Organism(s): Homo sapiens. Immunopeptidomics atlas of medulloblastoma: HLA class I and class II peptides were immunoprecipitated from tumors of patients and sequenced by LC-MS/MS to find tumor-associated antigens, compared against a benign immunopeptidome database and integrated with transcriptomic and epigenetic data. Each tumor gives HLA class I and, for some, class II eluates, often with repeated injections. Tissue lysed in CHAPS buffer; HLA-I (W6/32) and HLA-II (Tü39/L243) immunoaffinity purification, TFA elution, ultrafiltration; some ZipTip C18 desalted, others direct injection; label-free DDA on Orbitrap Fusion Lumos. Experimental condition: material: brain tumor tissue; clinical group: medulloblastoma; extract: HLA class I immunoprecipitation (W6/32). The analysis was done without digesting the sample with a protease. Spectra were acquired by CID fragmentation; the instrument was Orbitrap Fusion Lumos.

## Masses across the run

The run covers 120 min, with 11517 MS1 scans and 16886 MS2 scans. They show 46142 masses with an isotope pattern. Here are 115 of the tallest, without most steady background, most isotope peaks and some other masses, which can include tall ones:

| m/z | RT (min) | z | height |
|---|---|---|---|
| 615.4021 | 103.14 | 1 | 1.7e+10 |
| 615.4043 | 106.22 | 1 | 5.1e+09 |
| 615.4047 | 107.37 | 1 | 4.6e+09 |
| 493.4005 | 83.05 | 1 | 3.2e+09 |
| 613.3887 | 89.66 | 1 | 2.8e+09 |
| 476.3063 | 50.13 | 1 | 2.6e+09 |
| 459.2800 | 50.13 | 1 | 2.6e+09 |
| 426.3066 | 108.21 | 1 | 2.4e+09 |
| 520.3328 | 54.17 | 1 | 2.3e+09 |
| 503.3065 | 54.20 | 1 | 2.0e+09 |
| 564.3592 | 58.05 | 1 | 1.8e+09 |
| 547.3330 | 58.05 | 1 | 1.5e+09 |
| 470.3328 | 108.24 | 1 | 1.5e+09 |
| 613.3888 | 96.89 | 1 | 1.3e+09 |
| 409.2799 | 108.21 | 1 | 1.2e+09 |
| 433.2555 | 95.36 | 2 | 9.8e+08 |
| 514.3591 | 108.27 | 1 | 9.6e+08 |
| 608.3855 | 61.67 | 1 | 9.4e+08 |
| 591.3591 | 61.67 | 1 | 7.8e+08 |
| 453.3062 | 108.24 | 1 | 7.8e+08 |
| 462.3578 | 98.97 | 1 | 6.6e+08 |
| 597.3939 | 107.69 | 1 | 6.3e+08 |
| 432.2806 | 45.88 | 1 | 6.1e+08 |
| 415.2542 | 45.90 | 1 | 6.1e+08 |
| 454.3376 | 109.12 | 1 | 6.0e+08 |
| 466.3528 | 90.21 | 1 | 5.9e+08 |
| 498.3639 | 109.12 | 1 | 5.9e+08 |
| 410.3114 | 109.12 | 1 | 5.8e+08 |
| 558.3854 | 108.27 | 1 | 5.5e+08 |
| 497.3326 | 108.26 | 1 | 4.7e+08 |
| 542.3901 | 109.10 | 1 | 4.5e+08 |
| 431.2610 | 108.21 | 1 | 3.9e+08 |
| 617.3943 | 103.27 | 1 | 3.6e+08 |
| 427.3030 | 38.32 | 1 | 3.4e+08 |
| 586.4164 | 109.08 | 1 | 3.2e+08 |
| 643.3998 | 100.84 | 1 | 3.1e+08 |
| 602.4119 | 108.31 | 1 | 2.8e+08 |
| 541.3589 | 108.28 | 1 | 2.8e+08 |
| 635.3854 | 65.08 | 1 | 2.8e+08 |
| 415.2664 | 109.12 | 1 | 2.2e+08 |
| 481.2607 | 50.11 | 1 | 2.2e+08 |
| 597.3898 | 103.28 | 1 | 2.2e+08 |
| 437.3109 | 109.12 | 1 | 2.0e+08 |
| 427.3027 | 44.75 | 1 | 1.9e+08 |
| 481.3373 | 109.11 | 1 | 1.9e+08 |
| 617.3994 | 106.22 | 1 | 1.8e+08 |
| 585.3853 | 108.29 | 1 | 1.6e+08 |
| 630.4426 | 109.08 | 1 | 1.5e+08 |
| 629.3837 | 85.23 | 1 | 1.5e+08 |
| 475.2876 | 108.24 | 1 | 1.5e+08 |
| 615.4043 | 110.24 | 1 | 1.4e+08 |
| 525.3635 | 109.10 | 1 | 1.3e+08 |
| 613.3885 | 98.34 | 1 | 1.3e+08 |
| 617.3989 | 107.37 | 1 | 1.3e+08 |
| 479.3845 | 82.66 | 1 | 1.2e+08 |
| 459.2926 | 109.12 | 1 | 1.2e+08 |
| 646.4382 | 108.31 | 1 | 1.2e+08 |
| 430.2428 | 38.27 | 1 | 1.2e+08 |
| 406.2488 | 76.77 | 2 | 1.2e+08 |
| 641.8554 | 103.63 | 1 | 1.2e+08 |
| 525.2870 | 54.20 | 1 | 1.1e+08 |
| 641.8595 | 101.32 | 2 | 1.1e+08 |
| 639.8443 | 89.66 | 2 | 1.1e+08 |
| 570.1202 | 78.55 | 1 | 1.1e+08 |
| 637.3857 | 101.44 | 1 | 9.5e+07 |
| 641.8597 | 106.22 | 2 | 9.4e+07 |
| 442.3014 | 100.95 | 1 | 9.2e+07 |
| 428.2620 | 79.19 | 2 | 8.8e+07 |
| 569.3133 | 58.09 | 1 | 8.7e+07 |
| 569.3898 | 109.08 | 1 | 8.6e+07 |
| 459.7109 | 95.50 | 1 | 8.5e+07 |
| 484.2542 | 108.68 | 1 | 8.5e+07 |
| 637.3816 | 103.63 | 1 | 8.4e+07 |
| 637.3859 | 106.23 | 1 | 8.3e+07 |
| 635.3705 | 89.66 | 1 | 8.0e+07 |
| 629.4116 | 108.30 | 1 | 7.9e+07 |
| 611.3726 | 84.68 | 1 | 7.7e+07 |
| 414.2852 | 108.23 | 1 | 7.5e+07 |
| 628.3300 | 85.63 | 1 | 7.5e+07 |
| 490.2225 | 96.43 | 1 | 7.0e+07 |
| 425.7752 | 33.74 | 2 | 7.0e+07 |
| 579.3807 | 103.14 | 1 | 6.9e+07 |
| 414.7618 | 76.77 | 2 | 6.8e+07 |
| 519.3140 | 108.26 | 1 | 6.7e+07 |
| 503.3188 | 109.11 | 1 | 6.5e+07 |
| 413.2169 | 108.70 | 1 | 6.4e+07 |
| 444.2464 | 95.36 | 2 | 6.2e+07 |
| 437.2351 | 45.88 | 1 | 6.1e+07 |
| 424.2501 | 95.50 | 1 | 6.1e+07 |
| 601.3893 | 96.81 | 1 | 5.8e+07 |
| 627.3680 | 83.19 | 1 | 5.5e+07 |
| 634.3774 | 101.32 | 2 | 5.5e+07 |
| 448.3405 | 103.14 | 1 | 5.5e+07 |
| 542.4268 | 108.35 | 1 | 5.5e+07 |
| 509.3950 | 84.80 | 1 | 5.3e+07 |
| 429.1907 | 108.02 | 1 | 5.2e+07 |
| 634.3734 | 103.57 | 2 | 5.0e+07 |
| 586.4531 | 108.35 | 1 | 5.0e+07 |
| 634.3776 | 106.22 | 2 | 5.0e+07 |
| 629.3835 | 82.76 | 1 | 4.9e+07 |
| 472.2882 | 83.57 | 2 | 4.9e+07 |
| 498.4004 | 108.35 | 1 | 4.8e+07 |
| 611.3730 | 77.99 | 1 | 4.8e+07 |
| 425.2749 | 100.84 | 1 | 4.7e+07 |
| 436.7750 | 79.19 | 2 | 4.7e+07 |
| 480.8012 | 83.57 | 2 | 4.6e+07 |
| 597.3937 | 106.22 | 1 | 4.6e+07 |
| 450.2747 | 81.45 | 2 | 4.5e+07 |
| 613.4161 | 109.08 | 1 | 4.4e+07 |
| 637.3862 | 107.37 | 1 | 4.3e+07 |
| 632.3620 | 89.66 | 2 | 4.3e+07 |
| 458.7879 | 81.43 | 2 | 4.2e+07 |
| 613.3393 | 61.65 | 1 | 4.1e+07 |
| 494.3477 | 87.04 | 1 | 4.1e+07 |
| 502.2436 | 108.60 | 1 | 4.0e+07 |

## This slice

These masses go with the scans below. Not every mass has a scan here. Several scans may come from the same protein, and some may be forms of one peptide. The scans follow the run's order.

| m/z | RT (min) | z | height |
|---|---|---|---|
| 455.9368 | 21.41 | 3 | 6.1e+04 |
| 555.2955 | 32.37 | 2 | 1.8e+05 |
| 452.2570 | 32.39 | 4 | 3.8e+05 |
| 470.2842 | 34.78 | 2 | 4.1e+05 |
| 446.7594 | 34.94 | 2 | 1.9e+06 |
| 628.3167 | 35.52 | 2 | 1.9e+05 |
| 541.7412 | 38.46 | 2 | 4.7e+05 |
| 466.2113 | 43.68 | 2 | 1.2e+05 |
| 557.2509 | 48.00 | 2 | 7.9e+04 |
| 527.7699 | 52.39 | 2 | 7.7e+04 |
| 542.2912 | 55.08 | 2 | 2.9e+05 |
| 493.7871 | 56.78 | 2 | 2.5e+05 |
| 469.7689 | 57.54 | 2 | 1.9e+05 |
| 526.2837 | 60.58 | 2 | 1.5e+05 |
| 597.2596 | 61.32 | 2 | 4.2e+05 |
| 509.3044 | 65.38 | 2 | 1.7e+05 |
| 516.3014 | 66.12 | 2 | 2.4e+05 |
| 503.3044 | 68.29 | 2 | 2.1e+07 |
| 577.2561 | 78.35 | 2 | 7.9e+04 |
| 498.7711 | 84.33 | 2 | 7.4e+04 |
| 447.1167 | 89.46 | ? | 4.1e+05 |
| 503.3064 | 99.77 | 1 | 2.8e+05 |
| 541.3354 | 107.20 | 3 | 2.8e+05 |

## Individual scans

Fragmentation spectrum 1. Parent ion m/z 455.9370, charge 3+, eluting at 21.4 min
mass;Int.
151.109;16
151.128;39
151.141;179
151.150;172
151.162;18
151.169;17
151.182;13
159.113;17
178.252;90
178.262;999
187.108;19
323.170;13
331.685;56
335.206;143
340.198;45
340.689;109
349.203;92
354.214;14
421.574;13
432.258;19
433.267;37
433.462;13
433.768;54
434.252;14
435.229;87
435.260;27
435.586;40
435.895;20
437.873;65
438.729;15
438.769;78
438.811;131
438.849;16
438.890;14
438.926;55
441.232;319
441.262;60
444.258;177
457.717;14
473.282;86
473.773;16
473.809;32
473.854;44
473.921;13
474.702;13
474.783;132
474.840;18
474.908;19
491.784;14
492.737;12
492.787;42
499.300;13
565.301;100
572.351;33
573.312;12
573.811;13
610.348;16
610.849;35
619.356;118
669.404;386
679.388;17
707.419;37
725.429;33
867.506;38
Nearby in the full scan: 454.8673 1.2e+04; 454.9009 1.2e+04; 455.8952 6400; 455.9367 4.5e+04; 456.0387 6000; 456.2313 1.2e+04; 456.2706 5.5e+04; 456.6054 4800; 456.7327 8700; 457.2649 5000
What each peak is:
ion	m/z
y4	473.282
y5 +V	572.351
y6 +P	669.404
y6++	335.206
y8 +PT	867.506
y8++	434.252
y11++ +NKQ	619.356
b4	499.300
b6++ +PT	349.203
y11-H2O++	610.348
b3-NH3	354.214
b6-H2O	679.388
b6-H2O++	340.198
b6-NH3++	340.689
Proposed peptide: KNKQPTPVNIRA
Probability correct: 90%
From: Chromatin target of PRMT1 protein (CHTOP, Q9Y3Y2)

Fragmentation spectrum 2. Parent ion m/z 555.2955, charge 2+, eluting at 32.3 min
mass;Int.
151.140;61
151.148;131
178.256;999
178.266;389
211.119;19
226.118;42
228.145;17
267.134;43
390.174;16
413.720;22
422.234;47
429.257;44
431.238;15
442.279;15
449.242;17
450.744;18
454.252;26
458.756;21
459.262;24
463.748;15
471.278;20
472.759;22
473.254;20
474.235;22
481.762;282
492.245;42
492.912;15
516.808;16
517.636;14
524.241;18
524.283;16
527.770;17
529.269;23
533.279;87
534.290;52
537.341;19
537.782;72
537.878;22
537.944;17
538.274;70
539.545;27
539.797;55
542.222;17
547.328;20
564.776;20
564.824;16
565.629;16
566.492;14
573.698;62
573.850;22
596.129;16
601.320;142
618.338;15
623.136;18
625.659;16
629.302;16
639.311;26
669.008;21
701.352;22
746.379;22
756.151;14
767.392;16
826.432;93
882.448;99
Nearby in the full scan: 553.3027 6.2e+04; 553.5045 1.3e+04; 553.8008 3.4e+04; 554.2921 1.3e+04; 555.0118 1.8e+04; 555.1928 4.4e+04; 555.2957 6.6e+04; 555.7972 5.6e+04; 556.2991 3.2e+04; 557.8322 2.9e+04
What each peak is:
ion	m/z
y2 +TF	267.134
y4 +PQ	492.245
y5 +F	639.311
y7 +SR	882.448
b2 +AR	228.145
b4 +SR	471.278
b7++ +FPQ	422.234
b8++ +T	472.759
y4-H2O	474.235
b2-NH3	211.119
b4-NH3	454.252
b5-NH3	601.320
b7-NH3	826.432
b7-NH3++	413.720
b8-H2O++	463.748
Proposed peptide: ARSRFPQTF
Probability correct: 99%
From: Melanoma-associated antigen D1 (MAGED1, Q9Y5V3)

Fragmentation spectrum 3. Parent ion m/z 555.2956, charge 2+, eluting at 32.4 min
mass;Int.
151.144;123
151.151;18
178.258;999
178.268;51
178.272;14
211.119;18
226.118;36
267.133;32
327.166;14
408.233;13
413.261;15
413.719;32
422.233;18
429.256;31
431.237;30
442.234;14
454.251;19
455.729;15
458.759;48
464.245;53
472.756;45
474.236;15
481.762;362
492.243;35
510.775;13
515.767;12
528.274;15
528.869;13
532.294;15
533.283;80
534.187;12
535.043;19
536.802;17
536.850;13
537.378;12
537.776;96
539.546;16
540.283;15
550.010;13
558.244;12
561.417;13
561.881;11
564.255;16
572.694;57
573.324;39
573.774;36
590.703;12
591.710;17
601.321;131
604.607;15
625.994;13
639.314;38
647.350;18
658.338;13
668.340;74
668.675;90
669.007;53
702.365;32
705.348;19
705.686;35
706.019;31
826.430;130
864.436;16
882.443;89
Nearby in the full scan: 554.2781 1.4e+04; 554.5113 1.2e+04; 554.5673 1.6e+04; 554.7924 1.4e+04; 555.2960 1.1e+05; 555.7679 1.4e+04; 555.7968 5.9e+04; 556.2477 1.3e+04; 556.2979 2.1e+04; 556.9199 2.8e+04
Same precursor as scan 2 and at about the same time. The peaks in common include scan 2's b7++, b8++, y2, y4, y5 and y7.
What each peak is:
ion	m/z
y2 +TF	267.133
y4 +PQ	492.243
y5 +F	639.314
y7 +SR	882.443
b7++	422.233
b8++ +T	472.756
y4-H2O	474.236
y7-H2O	864.436
y8-H2O++	510.775
b2-NH3	211.119
b4-NH3	454.251
b5-NH3	601.321
b7-NH3	826.430
b7-NH3++	413.719
b8-NH3++	464.245
Proposed peptide: ARSRFPQTF
Probability correct: 99%
From: Melanoma-associated antigen D1 (MAGED1, Q9Y5V3)

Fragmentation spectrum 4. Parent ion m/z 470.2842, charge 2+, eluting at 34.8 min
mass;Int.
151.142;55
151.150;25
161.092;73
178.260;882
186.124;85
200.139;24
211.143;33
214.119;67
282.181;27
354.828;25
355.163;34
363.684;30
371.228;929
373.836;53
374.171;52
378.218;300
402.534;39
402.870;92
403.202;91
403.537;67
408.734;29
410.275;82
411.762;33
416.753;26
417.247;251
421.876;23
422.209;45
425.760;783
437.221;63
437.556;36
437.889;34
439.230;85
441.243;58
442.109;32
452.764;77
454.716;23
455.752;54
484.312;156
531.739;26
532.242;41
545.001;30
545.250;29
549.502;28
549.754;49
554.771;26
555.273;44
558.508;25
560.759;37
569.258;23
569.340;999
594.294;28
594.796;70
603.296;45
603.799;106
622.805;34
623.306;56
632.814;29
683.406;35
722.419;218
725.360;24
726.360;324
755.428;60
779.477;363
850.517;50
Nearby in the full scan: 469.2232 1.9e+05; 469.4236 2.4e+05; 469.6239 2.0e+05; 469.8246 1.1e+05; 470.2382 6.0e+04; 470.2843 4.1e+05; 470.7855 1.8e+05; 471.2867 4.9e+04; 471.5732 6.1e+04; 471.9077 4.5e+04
What each peak is:
ion	m/z
y2 +AA	161.092
y4 +PL	371.228
y5 +I	484.312
y7 +AQ	683.406
b5	569.340
b7 +PL	779.477
b8 +A	850.517
b8++	425.760
b4-NH3	439.230
b8-H2O++	416.753
b8-NH3++	417.247
int. IP	211.143
int. PLA	282.181
int. QAQI	441.243
Proposed peptide: KQAQIPLAA
Probability correct: 99%
From: Protein transport protein Sec24D (SEC24D, O94855)

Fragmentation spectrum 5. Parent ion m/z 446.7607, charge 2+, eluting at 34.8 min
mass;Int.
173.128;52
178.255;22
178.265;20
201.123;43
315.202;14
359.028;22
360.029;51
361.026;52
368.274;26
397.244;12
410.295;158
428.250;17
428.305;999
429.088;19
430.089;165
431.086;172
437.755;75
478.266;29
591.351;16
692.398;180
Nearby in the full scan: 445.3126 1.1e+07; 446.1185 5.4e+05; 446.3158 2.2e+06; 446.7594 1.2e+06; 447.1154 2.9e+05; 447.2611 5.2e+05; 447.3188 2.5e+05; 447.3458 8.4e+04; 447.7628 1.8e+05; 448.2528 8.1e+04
What each peak is:
ion	m/z
y3 +PKA	315.202
y4 +Y	478.266
y5 +L	591.351
y6 +T	692.398
b2 +TV	201.123
b4-H2O	397.244
a2	173.128
p-H2O++	437.755
Proposed peptide: TVTLYPKA
Probability correct: 98%
From: PDZ and LIM domain protein 3 (PDLIM3, Q53GG5)

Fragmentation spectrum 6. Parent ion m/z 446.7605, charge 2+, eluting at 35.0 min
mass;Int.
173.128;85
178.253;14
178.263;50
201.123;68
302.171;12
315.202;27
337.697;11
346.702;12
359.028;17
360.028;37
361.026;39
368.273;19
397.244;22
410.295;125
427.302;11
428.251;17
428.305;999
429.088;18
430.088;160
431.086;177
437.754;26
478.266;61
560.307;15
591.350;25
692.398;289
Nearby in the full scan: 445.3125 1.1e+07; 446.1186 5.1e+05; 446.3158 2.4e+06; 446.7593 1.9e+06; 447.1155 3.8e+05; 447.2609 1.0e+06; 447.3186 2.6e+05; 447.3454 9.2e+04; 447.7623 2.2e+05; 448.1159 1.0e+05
The same precursor as scan 5 and at about the same time. Recurring here: scan 5's b2, y3, y4, y5 and y6.
What each peak is:
ion	m/z
y3 +PKA	315.202
y4 +Y	478.266
y5 +L	591.350
y6 +T	692.398
y6++	346.702
b2 +TV	201.123
b3 +T	302.171
y6-H2O++	337.697
b4-H2O	397.244
b5-H2O	560.307
a2	173.128
p-H2O++	437.754
Proposed peptide: TVTLYPKA
Probability correct: 99%
From: PDZ and LIM domain protein 3 (PDLIM3, Q53GG5)

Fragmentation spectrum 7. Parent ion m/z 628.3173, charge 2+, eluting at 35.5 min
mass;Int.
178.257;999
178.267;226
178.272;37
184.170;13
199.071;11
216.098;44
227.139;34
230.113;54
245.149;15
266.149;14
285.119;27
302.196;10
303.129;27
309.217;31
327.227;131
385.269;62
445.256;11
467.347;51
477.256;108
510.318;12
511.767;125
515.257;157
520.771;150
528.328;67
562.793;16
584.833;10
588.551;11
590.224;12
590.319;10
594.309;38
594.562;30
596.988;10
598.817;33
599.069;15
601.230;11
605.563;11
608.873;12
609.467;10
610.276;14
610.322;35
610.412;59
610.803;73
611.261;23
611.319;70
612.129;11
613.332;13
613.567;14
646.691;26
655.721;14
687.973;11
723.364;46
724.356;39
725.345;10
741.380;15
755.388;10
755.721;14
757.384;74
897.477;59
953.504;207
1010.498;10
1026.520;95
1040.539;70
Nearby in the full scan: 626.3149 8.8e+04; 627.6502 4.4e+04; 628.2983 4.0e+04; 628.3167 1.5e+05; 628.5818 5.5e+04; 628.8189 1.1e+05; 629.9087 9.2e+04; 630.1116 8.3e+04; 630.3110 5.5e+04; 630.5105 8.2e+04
What each peak is:
ion	m/z
y2 +PN	230.113
y4 +RE	515.257
y6 +EL	757.384
y8 +PV	953.504
y8++	477.256
y9 +S	1040.539
y9++	520.771
b2 +TN	216.098
b3 +S	303.129
b7	741.380
b8 +R	897.477
b9 +E	1026.520
y5-NH3	611.319
y9-H2O++	511.767
b2-NH3	199.071
b3-H2O	285.119
b6-NH3	611.261
b7-H2O	723.364
b7-NH3	724.356
Proposed peptide: TNSPVELREPN
Probability correct: 99%
From: HLA class II histocompatibility antigen, DR alpha chain (HLA-DRA, P01903)

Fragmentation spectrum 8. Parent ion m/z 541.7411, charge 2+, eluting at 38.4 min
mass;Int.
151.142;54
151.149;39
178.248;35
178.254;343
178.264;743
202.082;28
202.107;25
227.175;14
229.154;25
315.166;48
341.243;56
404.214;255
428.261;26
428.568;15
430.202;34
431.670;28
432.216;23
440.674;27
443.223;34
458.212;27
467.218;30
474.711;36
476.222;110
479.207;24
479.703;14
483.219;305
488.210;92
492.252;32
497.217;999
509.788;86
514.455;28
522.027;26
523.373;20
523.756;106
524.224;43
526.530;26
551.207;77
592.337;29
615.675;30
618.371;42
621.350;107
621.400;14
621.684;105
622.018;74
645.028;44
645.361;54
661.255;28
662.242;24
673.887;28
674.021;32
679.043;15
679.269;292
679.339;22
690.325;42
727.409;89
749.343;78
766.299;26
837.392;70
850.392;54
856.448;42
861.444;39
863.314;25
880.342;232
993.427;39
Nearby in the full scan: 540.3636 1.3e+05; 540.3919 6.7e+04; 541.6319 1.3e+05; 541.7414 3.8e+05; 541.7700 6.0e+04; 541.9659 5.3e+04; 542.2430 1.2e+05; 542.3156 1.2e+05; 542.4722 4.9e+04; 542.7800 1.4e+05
What each peak is:
ion	m/z
y4	404.214
y6 +FQ	679.339
b2 +NS	202.082
b5 +SDF	551.207
b6 +Q	679.269
b7 +S	766.299
b8 +N	880.342
b9 +I	993.427
b6-H2O	661.255
b6-NH3	662.242
b8-NH3	863.314
Proposed peptide: NSSDFQSNIA
Probability correct: 99%
From: Heterogeneous nuclear ribonucleoprotein H (HNRNPH1, P31943)

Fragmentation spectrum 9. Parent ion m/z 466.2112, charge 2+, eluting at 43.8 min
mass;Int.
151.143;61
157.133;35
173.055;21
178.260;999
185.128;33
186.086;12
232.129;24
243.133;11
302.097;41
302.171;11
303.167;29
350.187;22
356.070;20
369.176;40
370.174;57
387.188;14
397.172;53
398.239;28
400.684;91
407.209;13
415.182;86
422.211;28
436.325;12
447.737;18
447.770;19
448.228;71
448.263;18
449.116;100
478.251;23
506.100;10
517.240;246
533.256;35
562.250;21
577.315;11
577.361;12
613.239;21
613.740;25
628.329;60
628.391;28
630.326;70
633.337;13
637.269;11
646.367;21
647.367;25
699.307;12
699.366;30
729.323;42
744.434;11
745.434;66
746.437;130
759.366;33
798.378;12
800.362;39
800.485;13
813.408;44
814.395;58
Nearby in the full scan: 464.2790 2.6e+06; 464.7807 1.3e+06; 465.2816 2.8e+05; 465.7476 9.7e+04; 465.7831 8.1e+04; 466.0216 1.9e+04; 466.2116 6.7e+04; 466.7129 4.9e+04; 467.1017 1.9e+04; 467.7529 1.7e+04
What each peak is:
ion	m/z
y3 +HVD	370.174
y4 +F	517.240
y5 +I	630.326
y6 +E	759.366
b2 +GD	173.055
b3 +E	302.097
b4 +I	415.182
b5 +F	562.250
b6 +H	699.307
b7 +V	798.378
b4-H2O	397.172
a4	387.188
Proposed peptide: GDEIFHVD
Probability correct: 99%
From: HLA class II histocompatibility antigen, DR alpha chain (HLA-DRA, P01903)

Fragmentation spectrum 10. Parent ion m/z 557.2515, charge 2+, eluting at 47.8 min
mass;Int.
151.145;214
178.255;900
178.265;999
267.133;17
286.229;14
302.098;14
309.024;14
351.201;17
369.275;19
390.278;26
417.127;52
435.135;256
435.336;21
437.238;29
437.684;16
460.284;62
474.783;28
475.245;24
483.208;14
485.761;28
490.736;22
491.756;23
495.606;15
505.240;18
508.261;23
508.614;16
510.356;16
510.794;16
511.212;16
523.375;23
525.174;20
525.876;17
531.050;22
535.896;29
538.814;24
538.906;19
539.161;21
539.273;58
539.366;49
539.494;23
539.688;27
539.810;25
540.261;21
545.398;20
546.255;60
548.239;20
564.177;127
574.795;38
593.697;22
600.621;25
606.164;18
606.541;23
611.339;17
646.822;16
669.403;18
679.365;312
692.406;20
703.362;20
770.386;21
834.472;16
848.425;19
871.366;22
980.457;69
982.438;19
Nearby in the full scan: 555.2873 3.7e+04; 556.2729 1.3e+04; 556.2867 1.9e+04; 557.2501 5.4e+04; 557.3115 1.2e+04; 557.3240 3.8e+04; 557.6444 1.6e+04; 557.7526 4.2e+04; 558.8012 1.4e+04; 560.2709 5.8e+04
What each peak is:
ion	m/z
y4	435.135
y5 +E	564.177
y8 +PPL	871.366
b4	437.238
b6 +LE	679.365
b9 +GDE	980.457
y4-H2O	417.127
p-H2O++	548.239
int. EGD	302.098
Proposed peptide: EIPPLEGDED
Probability correct: 99%
From: Heat shock protein HSP 90-beta (HSP90AB1, P08238) (or a close relative)

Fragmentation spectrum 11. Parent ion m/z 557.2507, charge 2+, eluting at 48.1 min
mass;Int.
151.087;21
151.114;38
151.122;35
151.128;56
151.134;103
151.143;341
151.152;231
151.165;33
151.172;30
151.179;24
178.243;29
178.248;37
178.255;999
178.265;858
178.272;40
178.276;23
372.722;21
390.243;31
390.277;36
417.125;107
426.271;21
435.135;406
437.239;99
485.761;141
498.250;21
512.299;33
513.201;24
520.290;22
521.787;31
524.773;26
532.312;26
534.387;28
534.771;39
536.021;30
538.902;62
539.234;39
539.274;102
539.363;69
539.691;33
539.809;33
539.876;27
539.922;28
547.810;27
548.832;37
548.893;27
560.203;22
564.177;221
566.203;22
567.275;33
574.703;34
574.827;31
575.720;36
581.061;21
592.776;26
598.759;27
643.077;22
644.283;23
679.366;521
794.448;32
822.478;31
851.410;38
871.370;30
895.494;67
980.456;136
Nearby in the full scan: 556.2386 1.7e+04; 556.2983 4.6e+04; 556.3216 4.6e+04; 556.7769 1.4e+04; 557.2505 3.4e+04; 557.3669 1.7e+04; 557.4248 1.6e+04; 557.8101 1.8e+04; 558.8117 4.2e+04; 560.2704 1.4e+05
Same precursor as scan 10 and at about the same time. The peaks in common include that scan's b4, b6, b9, y4, y5 and y8.
What each peak is:
ion	m/z
y4	435.135
y5 +E	564.177
y8 +PPL	871.370
b4	437.239
b6 +LE	679.366
b8 +GD	851.410
b9 +E	980.456
y4-H2O	417.125
b5-H2O	532.312
Proposed peptide: EIPPLEGDED
Probability correct: 99%
From: Heat shock protein HSP 90-beta (HSP90AB1, P08238) (or a close relative)

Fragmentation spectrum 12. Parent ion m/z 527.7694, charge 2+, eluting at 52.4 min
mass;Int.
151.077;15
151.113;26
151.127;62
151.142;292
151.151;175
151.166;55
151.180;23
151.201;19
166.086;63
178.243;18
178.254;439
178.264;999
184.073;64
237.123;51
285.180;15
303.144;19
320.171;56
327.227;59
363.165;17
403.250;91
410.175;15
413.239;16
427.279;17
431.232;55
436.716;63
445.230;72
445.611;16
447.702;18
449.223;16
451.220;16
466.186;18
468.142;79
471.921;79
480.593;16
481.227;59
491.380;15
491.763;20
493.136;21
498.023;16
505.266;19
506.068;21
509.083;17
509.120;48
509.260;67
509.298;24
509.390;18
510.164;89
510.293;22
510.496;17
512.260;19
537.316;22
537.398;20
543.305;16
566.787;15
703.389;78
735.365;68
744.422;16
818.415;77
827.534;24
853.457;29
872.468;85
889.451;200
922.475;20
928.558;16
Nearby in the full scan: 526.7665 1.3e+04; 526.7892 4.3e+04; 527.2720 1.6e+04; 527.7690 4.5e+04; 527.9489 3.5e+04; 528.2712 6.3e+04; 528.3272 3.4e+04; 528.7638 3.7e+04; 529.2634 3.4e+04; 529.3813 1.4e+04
What each peak is:
ion	m/z
y1 +F	166.086
y2 +A	237.123
y4 +VD	451.220
y7 +LGN	735.365
b2 +YR	320.171
b6	703.389
b7 +D	818.415
b8 +A	889.451
b8++	445.230
b2-NH3	303.144
b8-NH3++	436.716
Proposed peptide: YRLGNVDAF
Probability correct: 99%
From: Pre-mRNA-processing-splicing factor 8 (PRPF8, Q6P2Q9)

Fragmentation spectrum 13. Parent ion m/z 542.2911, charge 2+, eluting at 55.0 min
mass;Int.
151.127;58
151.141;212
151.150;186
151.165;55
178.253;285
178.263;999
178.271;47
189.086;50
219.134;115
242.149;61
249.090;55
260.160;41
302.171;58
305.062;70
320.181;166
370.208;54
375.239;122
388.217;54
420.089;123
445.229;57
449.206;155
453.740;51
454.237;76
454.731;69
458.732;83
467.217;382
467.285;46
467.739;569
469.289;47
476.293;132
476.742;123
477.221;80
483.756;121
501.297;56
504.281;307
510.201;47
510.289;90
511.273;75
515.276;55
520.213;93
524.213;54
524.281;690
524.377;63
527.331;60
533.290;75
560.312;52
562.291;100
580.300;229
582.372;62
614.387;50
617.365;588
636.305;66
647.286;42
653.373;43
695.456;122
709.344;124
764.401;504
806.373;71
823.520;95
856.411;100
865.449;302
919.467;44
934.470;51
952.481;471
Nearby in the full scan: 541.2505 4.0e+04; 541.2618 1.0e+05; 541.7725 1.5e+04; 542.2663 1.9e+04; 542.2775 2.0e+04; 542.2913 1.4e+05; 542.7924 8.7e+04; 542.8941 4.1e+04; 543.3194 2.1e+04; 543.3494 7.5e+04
What each peak is:
ion	m/z
y2 +SL	219.134
y3 +T	320.181
y4 +M[Oxidation]	467.217
y5 +L	580.300
y6 +E	709.344
y7 +F	856.411
b3 +KVF	375.239
b4 +E	504.281
b5 +L	617.365
b6 +M[Oxidation]	764.401
b7 +T	865.449
b8 +S	952.481
b8++	476.742
y3-H2O	302.171
y4-H2O	449.206
y5-H2O	562.291
b8-H2O	934.470
b8-H2O++	467.739
p-CH4SO++	510.289
p-H2O++	533.290
int. TS	189.086
int. M[Oxidation]T	249.090
Proposed peptide: KVFELM[Oxidation]TSL
Probability correct: 99%
From: Proteasome activator complex subunit 1 (PSME1, Q06323)

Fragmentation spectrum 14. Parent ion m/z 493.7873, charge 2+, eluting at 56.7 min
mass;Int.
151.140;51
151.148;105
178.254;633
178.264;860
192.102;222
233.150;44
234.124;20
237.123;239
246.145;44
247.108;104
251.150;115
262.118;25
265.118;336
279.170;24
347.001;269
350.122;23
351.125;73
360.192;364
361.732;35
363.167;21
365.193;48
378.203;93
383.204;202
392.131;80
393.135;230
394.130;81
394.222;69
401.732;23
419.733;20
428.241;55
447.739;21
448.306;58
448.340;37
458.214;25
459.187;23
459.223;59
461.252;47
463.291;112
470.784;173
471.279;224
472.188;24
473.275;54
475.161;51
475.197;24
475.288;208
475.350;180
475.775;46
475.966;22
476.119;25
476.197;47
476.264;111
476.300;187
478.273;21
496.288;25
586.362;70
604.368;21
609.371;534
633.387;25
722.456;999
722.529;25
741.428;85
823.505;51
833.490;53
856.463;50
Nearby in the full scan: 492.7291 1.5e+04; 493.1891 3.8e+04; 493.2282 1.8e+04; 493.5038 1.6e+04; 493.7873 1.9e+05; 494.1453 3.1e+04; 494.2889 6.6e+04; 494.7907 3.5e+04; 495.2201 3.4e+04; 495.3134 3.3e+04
What each peak is:
ion	m/z
y2 +NI	246.145
y3 +H	383.204
y4 +L	496.288
y5 +L	609.371
y6 +I	722.456
y6++	361.732
y7 +T	823.505
b2 +YT	265.118
b3 +I	378.203
b5 +LL	604.368
b6 +H	741.428
b7++ +N	428.241
y3-H2O	365.193
y4-H2O	478.273
b2-H2O	247.108
b3-H2O	360.192
b4-H2O	473.275
b5-H2O	586.362
a2	237.123
int. LH	251.150
Proposed peptide: YTILLHNI
Probability correct: 99%
From: Latexin (LXN, Q9BS40)

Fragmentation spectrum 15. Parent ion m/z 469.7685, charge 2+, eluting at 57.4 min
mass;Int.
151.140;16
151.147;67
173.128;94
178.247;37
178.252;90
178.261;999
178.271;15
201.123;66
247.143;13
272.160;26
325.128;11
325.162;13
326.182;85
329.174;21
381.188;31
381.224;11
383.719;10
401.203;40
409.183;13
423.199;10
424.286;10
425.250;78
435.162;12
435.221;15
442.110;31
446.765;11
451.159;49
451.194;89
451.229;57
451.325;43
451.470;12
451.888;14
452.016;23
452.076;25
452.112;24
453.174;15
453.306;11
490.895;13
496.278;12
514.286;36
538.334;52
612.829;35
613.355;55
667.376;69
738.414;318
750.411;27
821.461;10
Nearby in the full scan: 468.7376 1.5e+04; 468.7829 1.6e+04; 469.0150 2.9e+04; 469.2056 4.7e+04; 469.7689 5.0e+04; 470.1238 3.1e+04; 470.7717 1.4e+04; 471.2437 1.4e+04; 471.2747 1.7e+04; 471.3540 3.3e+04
What each peak is:
ion	m/z
y3 +HAV	326.182
y4 +V	425.250
y5 +L	538.334
y6 +E	667.376
y7 +A	738.414
b2 +SL	201.123
b3 +A	272.160
b4 +E	401.203
b5 +L	514.286
b6 +V	613.355
b7 +H	750.411
b5-H2O	496.278
a2	173.128
Proposed peptide: SLAELVHAV
Probability correct: 99%
From: Sestrin-1 (SESN1, Q9Y6P5)

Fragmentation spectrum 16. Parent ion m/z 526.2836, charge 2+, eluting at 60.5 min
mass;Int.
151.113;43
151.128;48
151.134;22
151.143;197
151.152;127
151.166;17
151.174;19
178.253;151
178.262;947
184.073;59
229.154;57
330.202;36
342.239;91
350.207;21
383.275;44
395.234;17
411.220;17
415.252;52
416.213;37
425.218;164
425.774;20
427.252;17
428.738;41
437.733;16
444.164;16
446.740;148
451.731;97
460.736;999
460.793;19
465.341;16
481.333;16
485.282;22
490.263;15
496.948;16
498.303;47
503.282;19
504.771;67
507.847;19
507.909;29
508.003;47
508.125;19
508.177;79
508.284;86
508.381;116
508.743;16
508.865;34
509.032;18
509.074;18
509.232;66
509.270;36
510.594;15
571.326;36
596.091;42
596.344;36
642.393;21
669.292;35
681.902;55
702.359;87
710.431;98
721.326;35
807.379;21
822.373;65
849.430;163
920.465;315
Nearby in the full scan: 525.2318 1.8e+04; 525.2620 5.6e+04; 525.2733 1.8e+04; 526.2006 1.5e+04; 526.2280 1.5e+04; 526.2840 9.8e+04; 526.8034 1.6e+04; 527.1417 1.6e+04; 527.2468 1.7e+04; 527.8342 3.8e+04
What each peak is:
ion	m/z
y3 +FAI	350.207
y6 +DGM[Oxidation]	669.292
b3 +RIL	383.275
b4 +D	498.303
b6 +GM[Oxidation]	702.359
b7 +F	849.430
b7++	425.218
b8 +A	920.465
b8++	460.736
y5-CH4SO	490.263
b7-H2O++	416.213
b8-H2O++	451.731
Proposed peptide: RILDGM[Oxidation]FAI
Probability correct: 99%
From: Histidine--tRNA ligase, cytoplasmic (HARS1, P12081)

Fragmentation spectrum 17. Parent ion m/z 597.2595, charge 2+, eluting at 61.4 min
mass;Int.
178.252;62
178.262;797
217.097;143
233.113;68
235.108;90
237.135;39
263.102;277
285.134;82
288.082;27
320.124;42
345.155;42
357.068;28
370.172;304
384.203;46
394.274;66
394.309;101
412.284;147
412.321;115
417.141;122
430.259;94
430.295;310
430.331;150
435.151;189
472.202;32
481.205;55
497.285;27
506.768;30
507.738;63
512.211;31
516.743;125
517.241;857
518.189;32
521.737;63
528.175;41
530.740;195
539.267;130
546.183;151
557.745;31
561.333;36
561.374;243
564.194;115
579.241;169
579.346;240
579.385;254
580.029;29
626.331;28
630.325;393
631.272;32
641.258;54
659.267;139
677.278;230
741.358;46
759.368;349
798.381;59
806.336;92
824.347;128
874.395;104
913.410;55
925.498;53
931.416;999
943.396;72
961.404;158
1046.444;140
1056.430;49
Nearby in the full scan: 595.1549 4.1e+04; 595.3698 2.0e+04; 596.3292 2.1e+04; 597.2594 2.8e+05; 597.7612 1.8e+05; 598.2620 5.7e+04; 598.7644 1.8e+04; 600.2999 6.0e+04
Compared with scan 9, this peptide measures about 262.10 Da heavier. The peaks in common include that scan's y3, y4, y5 and y6. Moved by the same mass: scan 9's b2 to 435.151 (b4 here), b3 to 564.194 (b5 here), b4 to 677.278 (b6 here), b5 to 824.347 (b7 here), b6 to 961.404 (b8 here).
What each peak is:
ion	m/z
y2 +VD	233.113
y3 +H	370.172
y4 +F	517.241
y5 +I	630.325
y6 +E	759.368
y7 +D	874.395
y8 +G	931.416
y9 +D	1046.444
b2 +FD	263.102
b3 +G	320.124
b4 +D	435.151
b5 +E	564.194
b6 +I	677.278
b7 +F	824.347
b8 +H	961.404
b8++	481.205
b9++ +V	530.740
y6-H2O	741.358
y8-H2O	913.410
b4-H2O	417.141
b5-H2O	546.183
b6-H2O	659.267
b7-H2O	806.336
b8-H2O	943.396
b8-H2O++	472.202
b9-H2O++	521.737
a2	235.108
int. HV	237.135
int. FH	285.134
int. DGD	288.082
int. FHV	384.203
int. IFHV	497.285
Proposed peptide: FDGDEIFHVD
Probability correct: 99%
From: HLA class II histocompatibility antigen, DR alpha chain (HLA-DRA, P01903)

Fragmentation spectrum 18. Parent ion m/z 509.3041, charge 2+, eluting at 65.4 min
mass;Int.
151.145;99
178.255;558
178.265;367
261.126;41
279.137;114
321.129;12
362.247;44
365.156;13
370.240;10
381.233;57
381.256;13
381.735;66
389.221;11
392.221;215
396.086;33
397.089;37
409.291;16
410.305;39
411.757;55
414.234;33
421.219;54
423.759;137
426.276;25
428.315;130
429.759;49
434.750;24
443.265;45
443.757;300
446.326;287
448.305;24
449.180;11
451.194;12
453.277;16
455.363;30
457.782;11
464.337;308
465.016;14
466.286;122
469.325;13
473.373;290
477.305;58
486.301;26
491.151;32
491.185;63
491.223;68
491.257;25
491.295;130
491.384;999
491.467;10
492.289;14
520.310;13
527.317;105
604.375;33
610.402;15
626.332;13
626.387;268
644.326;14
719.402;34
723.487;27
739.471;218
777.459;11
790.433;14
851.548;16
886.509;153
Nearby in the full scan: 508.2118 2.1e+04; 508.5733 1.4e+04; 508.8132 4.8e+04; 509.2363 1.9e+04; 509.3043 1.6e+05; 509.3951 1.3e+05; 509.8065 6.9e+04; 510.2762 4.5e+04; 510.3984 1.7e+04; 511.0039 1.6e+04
What each peak is:
ion	m/z
y2 +M[Oxidation]L	279.137
y3 +L	392.221
y4 +V	491.295
y5 +L	604.375
y6 +D	719.402
y7 +A	790.433
b4	414.234
b5 +L	527.317
b6 +V	626.387
b7 +L	739.471
b7++	370.240
b8 +M[Oxidation]	886.509
b8++	443.757
y2-H2O	261.126
b8-H2O++	434.750
p-CH4SO++	477.305
Proposed peptide: KVADLVLM[Oxidation]L
Probability correct: 99%
From: Arf-GAP with GTPase, ANK repeat and PH domain-containing protein 9 (AGAP9, Q5VTM2) (or a close relative)

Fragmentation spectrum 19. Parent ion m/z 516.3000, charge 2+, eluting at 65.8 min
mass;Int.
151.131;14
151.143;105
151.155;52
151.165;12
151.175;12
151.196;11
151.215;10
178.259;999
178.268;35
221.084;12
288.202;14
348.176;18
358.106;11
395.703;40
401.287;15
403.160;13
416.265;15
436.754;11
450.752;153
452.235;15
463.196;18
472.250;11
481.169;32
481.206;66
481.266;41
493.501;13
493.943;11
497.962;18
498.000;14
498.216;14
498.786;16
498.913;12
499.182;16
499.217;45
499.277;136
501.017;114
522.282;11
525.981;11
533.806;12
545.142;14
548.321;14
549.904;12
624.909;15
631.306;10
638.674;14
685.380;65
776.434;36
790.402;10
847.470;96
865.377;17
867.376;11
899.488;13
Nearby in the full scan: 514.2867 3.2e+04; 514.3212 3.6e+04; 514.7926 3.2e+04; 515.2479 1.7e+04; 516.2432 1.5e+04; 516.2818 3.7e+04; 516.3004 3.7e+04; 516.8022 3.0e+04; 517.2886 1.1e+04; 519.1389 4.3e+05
What each peak is:
ion	m/z
y2 +RL	288.202
y3 +L	401.287
y4 +M[Oxidation]	548.321
y6 +DL	776.434
y7 +A	847.470
b6	631.306
b8++ +LR	450.752
Proposed peptide: ALADLM[Oxidation]LRL
Probability correct: 90%
From: Harmonin-binding protein USHBP1 (USHBP1, Q8N6Y0)

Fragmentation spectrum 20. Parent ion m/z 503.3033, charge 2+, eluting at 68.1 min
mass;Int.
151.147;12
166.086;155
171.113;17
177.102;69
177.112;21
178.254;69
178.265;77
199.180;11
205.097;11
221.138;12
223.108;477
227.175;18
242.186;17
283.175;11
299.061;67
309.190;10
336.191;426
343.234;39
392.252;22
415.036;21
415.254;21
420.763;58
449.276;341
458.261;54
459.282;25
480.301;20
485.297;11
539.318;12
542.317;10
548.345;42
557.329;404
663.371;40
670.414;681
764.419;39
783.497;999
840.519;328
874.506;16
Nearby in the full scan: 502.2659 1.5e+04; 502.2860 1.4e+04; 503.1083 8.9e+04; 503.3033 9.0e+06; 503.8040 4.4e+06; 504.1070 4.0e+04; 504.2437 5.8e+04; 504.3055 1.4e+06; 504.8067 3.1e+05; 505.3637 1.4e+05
What each peak is:
ion	m/z
y1 +F	166.086
y2 +G	223.108
y3 +I	336.191
y4 +I	449.276
y5 +V	548.345
y6 +D	663.371
y7 +T	764.419
b2 +KI	242.186
b3 +T	343.234
b4 +D	458.261
b5 +V	557.329
b6 +I	670.414
b7 +I	783.497
b7++	392.252
b8 +G	840.519
b8++	420.763
y2-H2O	205.097
b5-H2O	539.318
int. IG	171.113
int. II-CO	199.180
int. II	227.175
Proposed peptide: KITDVIIGF
Probability correct: 99%
From: Myosin-9 (MYH9, P35579)

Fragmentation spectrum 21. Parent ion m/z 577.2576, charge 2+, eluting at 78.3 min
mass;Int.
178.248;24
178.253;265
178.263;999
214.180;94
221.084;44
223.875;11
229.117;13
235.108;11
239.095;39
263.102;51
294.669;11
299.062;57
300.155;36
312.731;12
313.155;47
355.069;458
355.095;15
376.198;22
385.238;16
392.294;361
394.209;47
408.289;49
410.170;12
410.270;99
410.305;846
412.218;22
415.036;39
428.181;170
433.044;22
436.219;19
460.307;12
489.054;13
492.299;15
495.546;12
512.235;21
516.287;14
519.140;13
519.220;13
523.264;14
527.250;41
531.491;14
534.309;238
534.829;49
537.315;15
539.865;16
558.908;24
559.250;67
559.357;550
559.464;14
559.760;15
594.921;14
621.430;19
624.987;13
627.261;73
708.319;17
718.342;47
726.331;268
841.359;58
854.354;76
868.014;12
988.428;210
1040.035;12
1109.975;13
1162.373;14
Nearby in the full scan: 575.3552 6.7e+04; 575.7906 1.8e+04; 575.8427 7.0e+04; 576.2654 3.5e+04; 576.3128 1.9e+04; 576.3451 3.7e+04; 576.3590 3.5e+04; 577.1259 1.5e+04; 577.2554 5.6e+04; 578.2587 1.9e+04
What each peak is:
ion	m/z
y2 +FF	313.155
y3 +D	428.181
y4 +V	527.250
y7 +PDD	854.354
b2 +LD	229.117
b3 +A	300.155
b5 +PD	512.235
b6 +D	627.261
b7 +V	726.331
b8 +D	841.359
b9 +F	988.428
y3-H2O	410.170
b7-H2O	708.319
Proposed peptide: LDAPDDVDFF
Probability correct: 99%
From: Serrate RNA effector molecule homolog (SRRT, Q9BXP5)

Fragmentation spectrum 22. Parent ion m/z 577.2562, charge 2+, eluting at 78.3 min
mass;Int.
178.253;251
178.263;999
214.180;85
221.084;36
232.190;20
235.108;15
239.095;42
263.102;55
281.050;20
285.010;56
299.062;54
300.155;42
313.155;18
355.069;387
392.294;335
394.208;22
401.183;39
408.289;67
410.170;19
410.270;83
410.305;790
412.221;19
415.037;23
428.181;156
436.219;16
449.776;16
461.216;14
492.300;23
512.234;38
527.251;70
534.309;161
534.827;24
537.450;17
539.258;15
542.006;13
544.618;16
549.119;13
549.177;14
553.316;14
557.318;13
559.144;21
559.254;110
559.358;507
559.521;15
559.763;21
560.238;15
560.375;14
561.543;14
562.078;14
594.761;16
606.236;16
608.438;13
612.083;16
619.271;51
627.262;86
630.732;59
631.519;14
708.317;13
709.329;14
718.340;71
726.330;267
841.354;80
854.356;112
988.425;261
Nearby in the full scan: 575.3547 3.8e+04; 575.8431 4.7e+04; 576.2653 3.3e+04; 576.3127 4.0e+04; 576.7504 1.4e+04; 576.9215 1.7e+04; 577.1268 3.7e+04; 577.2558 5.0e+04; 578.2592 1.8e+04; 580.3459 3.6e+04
The same precursor as scan 21 and at about the same time. The peaks in common include scan 21's b6, b7, b8, b9, y2, y3, y4 and y7.
What each peak is:
ion	m/z
y2 +FF	313.155
y3 +D	428.181
y4 +V	527.251
y7 +PDD	854.356
b3 +LDA	300.155
b5 +PD	512.234
b6 +D	627.262
b7 +V	726.330
b8 +D	841.354
b9 +F	988.425
y3-H2O	410.170
b7-H2O	708.317
Proposed peptide: LDAPDDVDFF
Probability correct: 99%
From: Serrate RNA effector molecule homolog (SRRT, Q9BXP5)

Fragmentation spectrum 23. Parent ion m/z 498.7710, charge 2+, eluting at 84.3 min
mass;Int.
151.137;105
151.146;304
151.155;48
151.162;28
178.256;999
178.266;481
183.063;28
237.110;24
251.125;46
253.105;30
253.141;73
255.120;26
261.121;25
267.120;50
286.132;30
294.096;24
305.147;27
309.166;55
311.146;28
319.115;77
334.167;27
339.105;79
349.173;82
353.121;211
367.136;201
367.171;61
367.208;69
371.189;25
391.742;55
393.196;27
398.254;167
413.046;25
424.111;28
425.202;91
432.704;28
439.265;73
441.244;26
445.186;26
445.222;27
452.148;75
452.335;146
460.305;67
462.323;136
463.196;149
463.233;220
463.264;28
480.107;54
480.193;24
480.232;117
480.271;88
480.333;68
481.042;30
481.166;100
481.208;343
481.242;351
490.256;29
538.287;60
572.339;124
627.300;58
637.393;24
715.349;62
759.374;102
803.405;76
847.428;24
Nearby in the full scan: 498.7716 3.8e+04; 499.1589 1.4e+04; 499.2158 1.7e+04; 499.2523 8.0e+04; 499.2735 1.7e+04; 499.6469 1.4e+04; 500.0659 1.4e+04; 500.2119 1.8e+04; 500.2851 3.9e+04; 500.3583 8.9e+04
What each peak is:
ion	m/z
y5	572.339
b4	425.202
b5 +L	538.287
y4-H2O	441.244
b8-H2O	847.428
p-NH3++	490.256
Proposed peptide: [Gln->pyro-Glu]-QIAELQAQI
Probability correct: 80%
Other candidates: something else (20%)
From: Myosin-9 (MYH9, P35579) (or a close relative), if the peptide is right

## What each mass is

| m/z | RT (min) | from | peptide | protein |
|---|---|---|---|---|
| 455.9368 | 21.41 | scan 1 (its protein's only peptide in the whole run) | KNKQPTPVNIRA | CHTOP (rests on one peptide) |
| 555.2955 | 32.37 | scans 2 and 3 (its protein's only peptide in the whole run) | ARSRFPQTF | MAGED1 (rests on one peptide) |
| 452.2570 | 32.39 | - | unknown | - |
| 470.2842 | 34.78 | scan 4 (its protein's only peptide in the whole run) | KQAQIPLAA | SEC24D (rests on one peptide) |
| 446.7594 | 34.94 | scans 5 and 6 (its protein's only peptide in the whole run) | TVTLYPKA | PDLIM3 (rests on one peptide) |
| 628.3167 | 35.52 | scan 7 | TNSPVELREPN | HLA-DRA |
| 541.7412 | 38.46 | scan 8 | NSSDFQSNIA | HNRNPH1 |
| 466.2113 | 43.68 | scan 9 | GDEIFHVD | HLA-DRA |
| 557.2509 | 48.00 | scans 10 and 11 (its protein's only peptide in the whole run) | EIPPLEGDED | HSP90AB1 (or a close relative) (rests on one peptide) |
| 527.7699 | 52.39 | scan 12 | YRLGNVDAF | PRPF8 |
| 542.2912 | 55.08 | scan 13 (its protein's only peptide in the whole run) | KVFELM[Oxidation]TSL | PSME1 (rests on one peptide) |
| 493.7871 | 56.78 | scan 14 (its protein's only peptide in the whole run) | YTILLHNI | LXN (rests on one peptide) |
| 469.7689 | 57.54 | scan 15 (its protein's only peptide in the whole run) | SLAELVHAV | SESN1 (rests on one peptide) |
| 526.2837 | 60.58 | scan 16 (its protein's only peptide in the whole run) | RILDGM[Oxidation]FAI | HARS1 (rests on one peptide) |
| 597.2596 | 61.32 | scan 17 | FDGDEIFHVD | HLA-DRA |
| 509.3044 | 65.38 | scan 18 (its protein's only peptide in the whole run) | KVADLVLM[Oxidation]L | AGAP9 (or a close relative) (rests on one peptide) |
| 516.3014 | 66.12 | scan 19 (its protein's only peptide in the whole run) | ALADLM[Oxidation]LRL | USHBP1 (rests on one peptide) |
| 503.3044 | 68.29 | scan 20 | KITDVIIGF | MYH9 |
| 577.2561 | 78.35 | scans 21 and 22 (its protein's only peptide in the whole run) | LDAPDDVDFF | SRRT (rests on one peptide) |
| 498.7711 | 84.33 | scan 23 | [Gln->pyro-Glu]-QIAELQAQI (uncertain) | MYH9 (or a close relative), if the peptide is right |
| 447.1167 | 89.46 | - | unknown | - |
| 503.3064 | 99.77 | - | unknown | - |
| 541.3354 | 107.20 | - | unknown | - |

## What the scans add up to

- Scans 7, 9 and 17: 3 peptides of HLA class II histocompatibility antigen, DR alpha chain (HLA-DRA, P01903). These scans cover residues 51-60 and 118-128 of its 254 residues.